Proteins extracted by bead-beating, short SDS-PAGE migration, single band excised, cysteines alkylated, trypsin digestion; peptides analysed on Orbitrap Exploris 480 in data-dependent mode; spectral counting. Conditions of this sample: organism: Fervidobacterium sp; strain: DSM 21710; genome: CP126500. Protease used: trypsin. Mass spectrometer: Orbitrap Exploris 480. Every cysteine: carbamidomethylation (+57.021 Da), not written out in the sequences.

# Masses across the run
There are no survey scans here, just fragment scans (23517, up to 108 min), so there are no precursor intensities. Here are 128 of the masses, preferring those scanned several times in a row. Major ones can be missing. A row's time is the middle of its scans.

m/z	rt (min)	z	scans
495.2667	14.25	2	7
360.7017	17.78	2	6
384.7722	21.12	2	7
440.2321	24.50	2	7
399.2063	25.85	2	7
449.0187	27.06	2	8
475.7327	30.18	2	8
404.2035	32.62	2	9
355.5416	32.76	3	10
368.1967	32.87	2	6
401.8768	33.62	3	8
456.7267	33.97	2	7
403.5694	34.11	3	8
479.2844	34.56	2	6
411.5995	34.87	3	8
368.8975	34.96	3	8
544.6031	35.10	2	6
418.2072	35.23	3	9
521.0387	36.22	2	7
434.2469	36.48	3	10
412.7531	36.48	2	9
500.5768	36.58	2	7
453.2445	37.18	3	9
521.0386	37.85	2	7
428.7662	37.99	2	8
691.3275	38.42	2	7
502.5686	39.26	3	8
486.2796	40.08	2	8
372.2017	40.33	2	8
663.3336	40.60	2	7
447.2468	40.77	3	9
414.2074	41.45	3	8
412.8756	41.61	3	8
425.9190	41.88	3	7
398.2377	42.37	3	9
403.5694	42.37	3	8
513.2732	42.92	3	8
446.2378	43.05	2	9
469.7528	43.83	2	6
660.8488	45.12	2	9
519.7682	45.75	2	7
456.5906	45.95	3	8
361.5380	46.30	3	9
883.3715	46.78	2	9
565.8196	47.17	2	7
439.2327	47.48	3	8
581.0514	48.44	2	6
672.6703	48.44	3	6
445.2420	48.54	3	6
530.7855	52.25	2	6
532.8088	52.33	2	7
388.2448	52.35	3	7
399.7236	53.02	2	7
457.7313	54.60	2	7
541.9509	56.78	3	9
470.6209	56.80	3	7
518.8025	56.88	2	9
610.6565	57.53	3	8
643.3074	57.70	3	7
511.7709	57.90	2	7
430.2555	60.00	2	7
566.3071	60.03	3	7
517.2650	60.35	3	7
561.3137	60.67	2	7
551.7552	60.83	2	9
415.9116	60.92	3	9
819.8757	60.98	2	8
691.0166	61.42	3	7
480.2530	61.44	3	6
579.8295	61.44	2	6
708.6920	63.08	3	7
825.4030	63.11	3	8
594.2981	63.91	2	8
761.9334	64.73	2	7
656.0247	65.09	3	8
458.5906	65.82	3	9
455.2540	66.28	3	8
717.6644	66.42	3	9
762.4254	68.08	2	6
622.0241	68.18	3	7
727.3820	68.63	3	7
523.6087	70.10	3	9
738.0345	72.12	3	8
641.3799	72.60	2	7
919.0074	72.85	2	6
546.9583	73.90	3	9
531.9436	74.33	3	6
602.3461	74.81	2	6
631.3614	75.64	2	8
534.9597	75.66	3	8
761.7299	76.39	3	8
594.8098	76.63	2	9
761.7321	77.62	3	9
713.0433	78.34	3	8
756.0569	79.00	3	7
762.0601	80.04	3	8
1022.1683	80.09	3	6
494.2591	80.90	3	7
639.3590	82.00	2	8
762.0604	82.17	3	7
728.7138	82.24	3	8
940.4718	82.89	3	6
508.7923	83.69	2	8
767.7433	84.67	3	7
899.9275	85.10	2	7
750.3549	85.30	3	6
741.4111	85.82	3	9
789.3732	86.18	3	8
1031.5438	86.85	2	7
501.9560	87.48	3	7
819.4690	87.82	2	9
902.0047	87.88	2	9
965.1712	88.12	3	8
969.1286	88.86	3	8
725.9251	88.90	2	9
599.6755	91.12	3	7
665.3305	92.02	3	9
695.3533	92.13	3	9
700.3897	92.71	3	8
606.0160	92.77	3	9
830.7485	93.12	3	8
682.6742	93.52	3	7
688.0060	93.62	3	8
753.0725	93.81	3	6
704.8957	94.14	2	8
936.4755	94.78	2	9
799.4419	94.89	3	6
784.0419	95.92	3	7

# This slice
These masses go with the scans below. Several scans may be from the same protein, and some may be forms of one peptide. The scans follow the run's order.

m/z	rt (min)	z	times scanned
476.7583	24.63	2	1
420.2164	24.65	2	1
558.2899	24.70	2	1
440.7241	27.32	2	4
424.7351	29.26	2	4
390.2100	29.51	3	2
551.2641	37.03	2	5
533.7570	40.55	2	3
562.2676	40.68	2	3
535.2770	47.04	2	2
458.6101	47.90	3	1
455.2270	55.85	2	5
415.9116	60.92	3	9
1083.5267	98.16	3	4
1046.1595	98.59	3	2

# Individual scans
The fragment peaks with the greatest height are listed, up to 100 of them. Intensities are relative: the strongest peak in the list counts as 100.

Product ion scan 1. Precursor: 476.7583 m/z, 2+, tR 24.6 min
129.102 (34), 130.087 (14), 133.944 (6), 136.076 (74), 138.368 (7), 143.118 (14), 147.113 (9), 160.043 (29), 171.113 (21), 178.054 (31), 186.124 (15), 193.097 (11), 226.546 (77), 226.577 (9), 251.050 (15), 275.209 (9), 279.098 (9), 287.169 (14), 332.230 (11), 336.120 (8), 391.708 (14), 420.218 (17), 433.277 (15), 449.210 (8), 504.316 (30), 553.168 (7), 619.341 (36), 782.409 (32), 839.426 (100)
Rank 1: LGYDATGKK
Conf.: confident, 99%
Protein: a variant or close relative of ABC transporter substrate-binding protein (ENL60_01750, A0A7V4KD55, Fervidobacterium pennivorans)
Peak assignments: 129.102 -> y1-H2O, 130.087 -> y1-NH3, 136.076 -> immonium Y, 143.118 -> a2, 147.113 -> y1, 171.113 -> b2, 186.124 -> int GK, 275.209 -> y2, 279.098 -> int YD, 332.230 -> y3, 336.120 -> int GYD, 391.708 -> y7 2+, 420.218 -> y8 2+, 433.277 -> y4, 449.210 -> b4, 504.316 -> y5, 619.341 -> y6, 782.409 -> y7, 839.426 -> y8

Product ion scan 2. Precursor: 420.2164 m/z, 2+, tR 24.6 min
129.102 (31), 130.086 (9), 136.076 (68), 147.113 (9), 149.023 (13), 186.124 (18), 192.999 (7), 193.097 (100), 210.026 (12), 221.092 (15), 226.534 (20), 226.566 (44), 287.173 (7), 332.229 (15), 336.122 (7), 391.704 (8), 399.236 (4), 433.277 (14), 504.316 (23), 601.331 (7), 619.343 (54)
Relative to scan 1, the neutral mass is about 113.08 Da lighter. Shared peaks include scan 1's y1, y3, y4, y5, y6 and y7 2+. Moved by the same mass: that scan's b4 to 336.122 (b3 here).
Rank 1: GYDATGKK
Conf.: confident, 99%
Protein: a variant or close relative of ABC transporter substrate-binding protein (ENL60_01750, A0A7V4KD55, Fervidobacterium pennivorans)
Peak assignments: 129.102 -> y1-H2O, 130.086 -> y1-NH3, 136.076 -> immonium Y, 147.113 -> y1, 186.124 -> int GK, 193.097 -> a2, 221.092 -> b2, 287.173 -> int TGK, 332.229 -> y3, 336.122 -> b3, 391.704 -> y7 2+, 433.277 -> y4, 504.316 -> y5, 601.331 -> y6-H2O, 619.343 -> y6

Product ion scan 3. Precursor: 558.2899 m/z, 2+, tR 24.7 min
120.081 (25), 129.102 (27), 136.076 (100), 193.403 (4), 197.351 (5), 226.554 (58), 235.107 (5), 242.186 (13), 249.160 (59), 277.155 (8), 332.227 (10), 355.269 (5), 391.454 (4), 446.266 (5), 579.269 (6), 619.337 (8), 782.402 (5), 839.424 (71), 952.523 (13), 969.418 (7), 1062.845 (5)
Compared with scan 1, the neutral mass is about 163.06 Da heavier. Shared peaks include scan 1's y3, y6, y7 and y8.
Rank 1: YLGYDATGKK
Conf.: confident, 99%
Protein: a variant or close relative of ABC transporter substrate-binding protein (ENL60_01750, A0A7V4KD55, Fervidobacterium pennivorans)
Peak assignments: 129.102 -> y1-H2O, 136.076 -> immonium Y, 249.160 -> a2, 277.155 -> b2, 332.227 -> y3, 619.337 -> y6, 782.402 -> y7, 839.424 -> y8, 952.523 -> y9

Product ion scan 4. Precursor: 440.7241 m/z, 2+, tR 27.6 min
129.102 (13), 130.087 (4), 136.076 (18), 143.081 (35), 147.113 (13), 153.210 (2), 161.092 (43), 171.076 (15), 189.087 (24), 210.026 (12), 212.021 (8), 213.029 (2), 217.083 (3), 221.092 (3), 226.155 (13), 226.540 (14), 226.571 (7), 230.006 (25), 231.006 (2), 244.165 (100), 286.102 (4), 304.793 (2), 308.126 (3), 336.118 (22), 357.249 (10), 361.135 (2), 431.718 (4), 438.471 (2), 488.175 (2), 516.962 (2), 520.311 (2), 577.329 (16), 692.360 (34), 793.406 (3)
Rank 1: STN[Deamidated]GYLPK
Conf.: confident, 99%
Protein: a variant or close relative of ABC transporter substrate-binding protein (ENL60_01750, A0A7V4KD55, Fervidobacterium pennivorans)
Peak assignments: 129.102 -> y1-H2O, 130.087 -> y1-NH3, 136.076 -> immonium Y, 147.113 -> y1, 161.092 -> a2, 171.076 -> b2-H2O, 189.087 -> b2, 217.083 -> int TN[Deamidated], 221.092 -> int GY, 226.155 -> y2-H2O, 244.165 -> y2, 286.102 -> b3-H2O, 336.118 -> int N[Deamidated]GY, 357.249 -> y3, 361.135 -> b4, 431.718 -> precursor-H2O 2+, 520.311 -> y4, 577.329 -> y5, 692.360 -> y6, 793.406 -> y7

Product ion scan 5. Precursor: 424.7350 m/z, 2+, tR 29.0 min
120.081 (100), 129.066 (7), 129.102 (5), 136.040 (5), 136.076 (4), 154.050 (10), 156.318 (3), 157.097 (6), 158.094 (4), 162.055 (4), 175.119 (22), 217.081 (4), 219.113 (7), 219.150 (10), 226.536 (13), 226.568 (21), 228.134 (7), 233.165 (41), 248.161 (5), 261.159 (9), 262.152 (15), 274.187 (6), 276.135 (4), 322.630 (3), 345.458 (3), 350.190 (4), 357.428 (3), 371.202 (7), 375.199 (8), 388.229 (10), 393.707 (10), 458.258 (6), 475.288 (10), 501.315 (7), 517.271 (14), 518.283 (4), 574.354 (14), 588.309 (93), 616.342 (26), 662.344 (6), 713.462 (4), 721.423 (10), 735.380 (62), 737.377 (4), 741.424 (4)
Rank 1: IFAENVR
Conf.: confident, 99%
Protein: a variant or close relative of ABC transporter substrate-binding protein (ENL60_01750, A0A7V4KD55, Fervidobacterium pennivorans)
Peak assignments: 120.081 -> immonium F, 158.094 -> y1-NH3, 175.119 -> y1, 219.113 -> int FA, 233.165 -> a2, 261.159 -> b2, 274.187 -> y2, 371.202 -> y3-NH3, 388.229 -> y3, 517.271 -> y4, 588.309 -> y5, 735.380 -> y6

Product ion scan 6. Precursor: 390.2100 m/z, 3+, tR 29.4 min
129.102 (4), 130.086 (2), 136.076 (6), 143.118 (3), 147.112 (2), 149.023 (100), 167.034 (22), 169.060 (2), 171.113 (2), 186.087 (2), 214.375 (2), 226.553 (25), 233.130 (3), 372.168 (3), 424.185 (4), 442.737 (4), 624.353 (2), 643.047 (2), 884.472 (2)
Rank 1: VANPYYWKK
Conf.: probable, 90%
Protein: a variant or close relative of ABC transporter substrate-binding protein (ENL60_01750, A0A7V4KD55, Fervidobacterium pennivorans)
Peak assignments: 129.102 -> y1-H2O, 130.086 -> y1-NH3, 136.076 -> immonium Y, 143.118 -> a2, 147.112 -> y1, 171.113 -> b2, 442.737 -> y6 2+, 624.353 -> y4, 884.472 -> y6

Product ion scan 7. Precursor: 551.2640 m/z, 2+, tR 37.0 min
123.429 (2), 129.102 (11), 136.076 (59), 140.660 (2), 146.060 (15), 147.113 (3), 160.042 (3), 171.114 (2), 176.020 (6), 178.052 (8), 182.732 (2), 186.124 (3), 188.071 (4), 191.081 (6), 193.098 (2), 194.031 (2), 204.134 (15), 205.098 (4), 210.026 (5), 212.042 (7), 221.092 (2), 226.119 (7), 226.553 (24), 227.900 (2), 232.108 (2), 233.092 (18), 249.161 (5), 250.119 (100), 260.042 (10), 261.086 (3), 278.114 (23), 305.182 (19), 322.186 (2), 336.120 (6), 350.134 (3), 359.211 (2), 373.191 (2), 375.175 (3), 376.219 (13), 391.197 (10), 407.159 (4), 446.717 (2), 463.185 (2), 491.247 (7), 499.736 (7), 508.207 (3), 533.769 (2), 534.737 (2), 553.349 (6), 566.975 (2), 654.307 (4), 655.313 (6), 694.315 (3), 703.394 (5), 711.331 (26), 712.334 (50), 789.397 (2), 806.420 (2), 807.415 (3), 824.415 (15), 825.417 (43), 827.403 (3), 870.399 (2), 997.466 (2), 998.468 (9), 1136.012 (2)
Rank 1: NYLGYDATGK
Conf.: confident, 99%
Protein: a variant or close relative of ABC transporter substrate-binding protein (ENL60_01750, A0A7V4KD55, Fervidobacterium pennivorans)
Peak assignments: 129.102 -> y1-H2O, 136.076 -> immonium Y, 147.113 -> y1, 171.114 -> int LG, 186.124 -> y2-H2O, 193.098 -> int GY-CO, 204.134 -> y2, 221.092 -> int GY, 250.119 -> a2, 261.086 -> b2-NH3, 278.114 -> b2, 305.182 -> y3, 336.120 -> int GYD, 350.134 -> int YDA, 373.191 -> b3-H2O, 376.219 -> y4, 391.197 -> b3, 407.159 -> int GYDA, 491.247 -> y5, 654.307 -> y6, 711.331 -> y7, 824.415 -> y8

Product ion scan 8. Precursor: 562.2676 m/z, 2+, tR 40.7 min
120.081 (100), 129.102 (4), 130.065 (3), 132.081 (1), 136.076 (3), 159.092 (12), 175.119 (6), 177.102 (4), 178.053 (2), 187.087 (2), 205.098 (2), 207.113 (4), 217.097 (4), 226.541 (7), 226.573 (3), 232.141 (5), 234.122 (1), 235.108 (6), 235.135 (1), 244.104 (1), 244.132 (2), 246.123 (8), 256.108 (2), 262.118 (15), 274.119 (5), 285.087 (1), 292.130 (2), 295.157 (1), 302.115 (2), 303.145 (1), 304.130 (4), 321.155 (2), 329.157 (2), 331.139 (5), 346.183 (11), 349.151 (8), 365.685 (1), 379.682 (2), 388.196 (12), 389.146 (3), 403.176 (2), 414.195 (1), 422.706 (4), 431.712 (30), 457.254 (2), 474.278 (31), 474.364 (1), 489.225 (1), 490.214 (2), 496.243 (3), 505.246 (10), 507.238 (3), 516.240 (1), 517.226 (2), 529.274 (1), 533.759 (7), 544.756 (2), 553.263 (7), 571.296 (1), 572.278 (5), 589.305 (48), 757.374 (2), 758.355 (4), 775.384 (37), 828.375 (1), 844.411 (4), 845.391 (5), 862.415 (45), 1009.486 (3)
Rank 1: GGFSWDKNGR
Conf.: confident, 99%
Protein: a variant or close relative of ABC transporter substrate-binding protein (ENL60_01750, A0A7V4KD55, Fervidobacterium pennivorans)
Peak assignments: 120.081 -> immonium F, 159.092 -> immonium W, 175.119 -> y1, 177.102 -> int GF-CO, 205.098 -> int GF, 207.113 -> int FS-CO, 217.097 -> int FS-H2O, 232.141 -> y2, 234.122 -> a3, 235.108 -> int FS, 246.123 -> int SW-CO, 256.108 -> int SW-H2O, 262.118 -> b3, 274.119 -> int SW, 292.130 -> int GFS, 295.157 -> y5 2+, 302.115 -> int WD, 321.155 -> a4, 329.157 -> y3-NH3, 331.139 -> b4-H2O, 346.183 -> y3, 349.151 -> b4, 379.682 -> y6-NH3 2+, 388.196 -> y6 2+, 389.146 -> int SWD, 422.706 -> y7-H2O 2+, 431.712 -> y7 2+, 457.254 -> y4-NH3, 474.278 -> y4, 496.243 -> y8-H2O 2+, 505.246 -> y8 2+, 533.759 -> y9 2+, 553.263 -> precursor-H2O 2+, 571.296 -> y5-H2O, 572.278 -> y5-NH3, 589.305 -> y5, 757.374 -> y6-H2O, 758.355 -> y6-NH3, 775.384 -> y6, 844.411 -> y7-H2O, 845.391 -> y7-NH3, 862.415 -> y7, 1009.486 -> y8

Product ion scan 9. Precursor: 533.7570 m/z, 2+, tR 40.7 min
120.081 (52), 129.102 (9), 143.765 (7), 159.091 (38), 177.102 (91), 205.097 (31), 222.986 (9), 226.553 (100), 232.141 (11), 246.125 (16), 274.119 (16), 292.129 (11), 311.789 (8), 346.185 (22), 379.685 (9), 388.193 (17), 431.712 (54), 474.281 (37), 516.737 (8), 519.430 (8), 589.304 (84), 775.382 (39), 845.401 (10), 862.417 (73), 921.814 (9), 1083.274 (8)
Compared with scan 8, the neutral mass is about 57.02 Da lighter. Shared peaks include scan 8's y2, y3, y4, y5, y6, y6 2+, y7 and y7 2+. Shifted by that mass: scan 8's b3 to 205.097 (b2 here), b4 to 292.129 (b3 here).
Rank 1: GFSWDKNGR
Conf.: confident, 99%
Protein: a variant or close relative of ABC transporter substrate-binding protein (ENL60_01750, A0A7V4KD55, Fervidobacterium pennivorans)
Peak assignments: 120.081 -> immonium F, 159.091 -> immonium W, 177.102 -> a2, 205.097 -> b2, 232.141 -> y2, 274.119 -> b3-H2O, 292.129 -> b3, 346.185 -> y3, 379.685 -> y6-NH3 2+, 388.193 -> y6 2+, 431.712 -> y7 2+, 474.281 -> y4, 589.304 -> y5, 775.382 -> y6, 845.401 -> y7-NH3, 862.417 -> y7

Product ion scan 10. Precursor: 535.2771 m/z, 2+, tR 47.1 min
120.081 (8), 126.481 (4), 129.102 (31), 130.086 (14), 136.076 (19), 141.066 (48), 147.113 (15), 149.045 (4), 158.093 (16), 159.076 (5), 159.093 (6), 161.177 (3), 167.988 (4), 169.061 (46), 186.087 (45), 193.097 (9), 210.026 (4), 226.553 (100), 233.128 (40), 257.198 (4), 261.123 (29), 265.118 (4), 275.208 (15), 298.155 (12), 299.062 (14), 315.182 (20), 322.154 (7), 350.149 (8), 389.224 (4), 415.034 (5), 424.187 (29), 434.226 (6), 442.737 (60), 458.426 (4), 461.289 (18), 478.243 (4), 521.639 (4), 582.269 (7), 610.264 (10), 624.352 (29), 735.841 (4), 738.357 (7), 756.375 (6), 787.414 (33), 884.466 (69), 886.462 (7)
Against scan 6, the neutral mass is about 99.07 Da lighter. Recurring here: scan 6's y1, y4, y6 and y6 2+.
Rank 1: ANPYYWKK
Conf.: confident, 99%
Protein: a variant or close relative of ABC transporter substrate-binding protein (ENL60_01750, A0A7V4KD55, Fervidobacterium pennivorans)
Peak assignments: 129.102 -> y1-H2O, 130.086 -> y1-NH3, 136.076 -> immonium Y, 147.113 -> y1, 158.093 -> a2, 159.093 -> immonium W, 169.061 -> b2-NH3, 186.087 -> b2, 233.128 -> int PY-CO, 257.198 -> y2-H2O, 261.123 -> int PY, 275.208 -> y2, 315.182 -> int WK, 322.154 -> int YW-CO, 350.149 -> int YW, 424.187 -> int PYY, 434.226 -> y6-NH3 2+, 442.737 -> y6 2+, 461.289 -> y3, 478.243 -> int YWK, 610.264 -> int PYYW, 624.352 -> y4, 738.357 -> int PYYWK, 787.414 -> y5, 884.466 -> y6

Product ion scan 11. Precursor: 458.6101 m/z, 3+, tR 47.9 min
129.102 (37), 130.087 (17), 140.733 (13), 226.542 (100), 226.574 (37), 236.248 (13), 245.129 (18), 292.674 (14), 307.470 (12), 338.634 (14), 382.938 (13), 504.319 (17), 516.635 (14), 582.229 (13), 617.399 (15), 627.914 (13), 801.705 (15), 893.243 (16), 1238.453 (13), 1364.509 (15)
Rank 1: KTKDGVQLPFLK
Conf.: possible, 60%
Protein: a variant or close relative of ABC transporter substrate-binding protein (ENL60_01750, A0A7V4KD55, Fervidobacterium pennivorans), if the peptide is right
Peak assignments: 129.102 -> y1-H2O, 130.087 -> y1-NH3, 504.319 -> y4, 617.399 -> y5

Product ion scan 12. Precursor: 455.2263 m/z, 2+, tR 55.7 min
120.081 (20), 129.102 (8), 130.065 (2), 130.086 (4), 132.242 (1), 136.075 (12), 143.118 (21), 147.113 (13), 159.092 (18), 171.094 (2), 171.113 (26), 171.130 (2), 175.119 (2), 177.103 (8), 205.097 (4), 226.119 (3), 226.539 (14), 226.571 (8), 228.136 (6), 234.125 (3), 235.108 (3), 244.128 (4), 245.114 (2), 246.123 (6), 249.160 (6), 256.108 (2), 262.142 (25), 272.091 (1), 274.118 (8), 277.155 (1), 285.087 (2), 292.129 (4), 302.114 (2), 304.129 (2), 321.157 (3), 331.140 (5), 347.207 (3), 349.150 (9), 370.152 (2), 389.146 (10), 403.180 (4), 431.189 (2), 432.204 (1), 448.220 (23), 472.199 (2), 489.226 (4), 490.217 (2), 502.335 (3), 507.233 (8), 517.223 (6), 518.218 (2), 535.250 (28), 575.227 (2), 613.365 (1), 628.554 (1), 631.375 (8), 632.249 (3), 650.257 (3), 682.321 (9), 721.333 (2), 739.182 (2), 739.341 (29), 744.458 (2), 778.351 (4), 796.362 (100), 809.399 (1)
Rank 1: LGGFSWDK
Conf.: confident, 99%
Protein: a variant or close relative of ABC transporter substrate-binding protein (ENL60_01750, A0A7V4KD55, Fervidobacterium pennivorans)
Peak assignments: 120.081 -> immonium F, 129.102 -> y1-H2O, 130.086 -> y1-NH3, 143.118 -> a2, 147.113 -> y1, 159.092 -> immonium W, 171.113 -> b2, 177.103 -> int GF-CO, 205.097 -> int GF, 228.136 -> b3, 235.108 -> int FS, 244.128 -> y2-H2O, 245.114 -> y2-NH3, 246.123 -> int SW-CO, 256.108 -> int SW-H2O, 262.142 -> y2, 274.118 -> int SW, 292.129 -> int GFS, 302.114 -> int WD, 349.150 -> int GGFS, 389.146 -> int SWD, 431.189 -> y3-NH3, 448.220 -> y3, 535.250 -> y4, 682.321 -> y5, 721.333 -> y6-H2O, 739.341 -> y6, 778.351 -> y7-H2O, 796.362 -> y7

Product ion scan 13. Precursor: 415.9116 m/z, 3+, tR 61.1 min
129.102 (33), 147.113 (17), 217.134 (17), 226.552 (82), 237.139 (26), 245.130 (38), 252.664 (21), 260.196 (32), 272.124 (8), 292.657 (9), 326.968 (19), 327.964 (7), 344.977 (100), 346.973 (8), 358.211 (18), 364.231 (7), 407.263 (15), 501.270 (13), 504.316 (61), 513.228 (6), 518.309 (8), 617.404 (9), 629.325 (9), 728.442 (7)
Rank 1: TKDGVQLPFLK
Conf.: confident, 99%
Protein: a variant or close relative of ABC transporter substrate-binding protein (ENL60_01750, A0A7V4KD55, Fervidobacterium pennivorans)
Peak assignments: 129.102 -> y1-H2O, 147.113 -> y1, 252.664 -> y4 2+, 260.196 -> y2, 272.124 -> int DGV, 358.211 -> int LPF, 407.263 -> y3, 501.270 -> b5, 504.316 -> y4, 617.404 -> y5, 629.325 -> b6, 728.442 -> y6-NH3

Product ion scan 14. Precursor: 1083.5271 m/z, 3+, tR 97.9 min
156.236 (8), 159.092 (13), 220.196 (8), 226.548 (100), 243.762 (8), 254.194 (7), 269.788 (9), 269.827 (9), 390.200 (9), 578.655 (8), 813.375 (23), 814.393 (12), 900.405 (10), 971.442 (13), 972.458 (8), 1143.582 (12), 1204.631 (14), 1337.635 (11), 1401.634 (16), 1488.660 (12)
Rank 1: KMIDTLFNGLAIEQWSPVSM[Oxidation]ASPYYNEK
Conf.: probable, 90%
Protein: a variant or close relative of ABC transporter substrate-binding protein (ENL60_01750, A0A7V4KD55, Fervidobacterium pennivorans)
Peak assignments: 159.092 -> immonium W, 390.200 -> y3, 813.375 -> y6, 900.405 -> y7, 971.442 -> y8, 1204.631 -> b11, 1337.635 -> y12-CH4SO, 1401.634 -> y12, 1488.660 -> y13

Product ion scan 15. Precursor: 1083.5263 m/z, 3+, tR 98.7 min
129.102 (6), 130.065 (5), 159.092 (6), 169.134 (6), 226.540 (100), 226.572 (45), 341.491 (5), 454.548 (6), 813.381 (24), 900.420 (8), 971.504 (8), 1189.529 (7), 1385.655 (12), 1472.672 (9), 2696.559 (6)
Rank 1: KM[Oxidation]IDTLFNGLAIEQWSPVSMASPYYNEK
Conf.: possible, 60%
Protein: a variant or close relative of ABC transporter substrate-binding protein (ENL60_01750, A0A7V4KD55, Fervidobacterium pennivorans), if the peptide is right
Peak assignments: 129.102 -> y1-H2O, 159.092 -> immonium W, 813.381 -> y6, 900.420 -> y7, 1189.529 -> y10, 1385.655 -> y12, 1472.672 -> y13

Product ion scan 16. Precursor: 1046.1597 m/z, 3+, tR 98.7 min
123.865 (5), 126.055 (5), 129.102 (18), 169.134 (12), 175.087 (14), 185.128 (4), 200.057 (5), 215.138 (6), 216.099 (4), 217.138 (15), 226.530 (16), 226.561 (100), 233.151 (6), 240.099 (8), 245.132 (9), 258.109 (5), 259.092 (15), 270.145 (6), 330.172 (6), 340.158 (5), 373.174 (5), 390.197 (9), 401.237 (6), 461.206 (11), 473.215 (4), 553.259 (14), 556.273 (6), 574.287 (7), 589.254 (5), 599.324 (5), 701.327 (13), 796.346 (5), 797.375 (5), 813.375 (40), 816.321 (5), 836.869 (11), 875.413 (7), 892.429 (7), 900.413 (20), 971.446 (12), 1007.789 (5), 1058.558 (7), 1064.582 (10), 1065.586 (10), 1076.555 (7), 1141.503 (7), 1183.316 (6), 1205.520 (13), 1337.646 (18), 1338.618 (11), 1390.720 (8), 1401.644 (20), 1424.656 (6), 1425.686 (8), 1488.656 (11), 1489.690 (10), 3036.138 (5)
Against scan 14, this peptide measures about 112.10 Da lighter. Recurring here: that scan's y3, y6, y7, y8, y12 and y13.
Rank 1: MIDTLFNGLAIEQW[Oxidation]SPVSM[Oxidation]ASPYYNEK
Conf.: confident, 99%
Protein: a variant or close relative of ABC transporter substrate-binding protein (ENL60_01750, A0A7V4KD55, Fervidobacterium pennivorans)
Peak assignments: 129.102 -> y1-H2O, 185.128 -> int LA, 215.138 -> int TL, 217.138 -> a2, 240.099 -> int EQ-H2O, 245.132 -> b2, 258.109 -> int EQ, 373.174 -> y3-NH3, 390.197 -> y3, 461.206 -> b4, 553.259 -> y4, 556.273 -> b5-H2O, 574.287 -> b5, 701.327 -> y12 2+, 796.346 -> y6-NH3, 813.375 -> y6, 836.869 -> y14-H2O 2+, 875.413 -> b8-NH3, 892.429 -> b8, 900.413 -> y7, 971.446 -> y8, 1076.555 -> b10, 1205.520 -> y10, 1338.618 -> y23 2+, 1401.644 -> y12, 1488.656 -> y13

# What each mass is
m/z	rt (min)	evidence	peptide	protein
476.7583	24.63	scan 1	LGYDATGKK	a variant or close relative of ABC transporter substrate-binding protein (A0A7V4KD55)
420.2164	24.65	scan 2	GYDATGKK	a variant or close relative of ABC transporter substrate-binding protein (A0A7V4KD55)
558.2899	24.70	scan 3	YLGYDATGKK	a variant or close relative of ABC transporter substrate-binding protein (A0A7V4KD55)
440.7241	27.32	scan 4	STN[Deamidated]GYLPK	a variant or close relative of ABC transporter substrate-binding protein (A0A7V4KD55)
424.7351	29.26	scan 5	IFAENVR	a variant or close relative of ABC transporter substrate-binding protein (A0A7V4KD55)
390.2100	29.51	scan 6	VANPYYWKK	a variant or close relative of ABC transporter substrate-binding protein (A0A7V4KD55)
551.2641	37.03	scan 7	NYLGYDATGK	a variant or close relative of ABC transporter substrate-binding protein (A0A7V4KD55)
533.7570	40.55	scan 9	GFSWDKNGR	a variant or close relative of ABC transporter substrate-binding protein (A0A7V4KD55)
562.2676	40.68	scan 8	GGFSWDKNGR	a variant or close relative of ABC transporter substrate-binding protein (A0A7V4KD55)
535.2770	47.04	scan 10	ANPYYWKK	a variant or close relative of ABC transporter substrate-binding protein (A0A7V4KD55)
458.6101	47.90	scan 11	KTKDGVQLPFLK (uncertain)	a variant or close relative of ABC transporter substrate-binding protein (A0A7V4KD55), if the peptide is right
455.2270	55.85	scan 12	LGGFSWDK	a variant or close relative of ABC transporter substrate-binding protein (A0A7V4KD55)
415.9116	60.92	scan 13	TKDGVQLPFLK	a variant or close relative of ABC transporter substrate-binding protein (A0A7V4KD55)
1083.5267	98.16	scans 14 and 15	KMIDTLFNGLAIEQWSPVSM[Oxidation]ASPYYNEK	a variant or close relative of ABC transporter substrate-binding protein (A0A7V4KD55)
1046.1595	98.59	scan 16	MIDTLFNGLAIEQW[Oxidation]SPVSM[Oxidation]ASPYYNEK	a variant or close relative of ABC transporter substrate-binding protein (A0A7V4KD55)

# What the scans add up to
- Scans 1, 2, 3, 4, 5, 6, 7, 8, 9, 10, 12, 13, 14 and 16: 14 peptides of ABC transporter substrate-binding protein (ENL60_01750, A0A7V4KD55, Fervidobacterium pennivorans) or of its close relatives. Scans 11 and 15 may belong here too.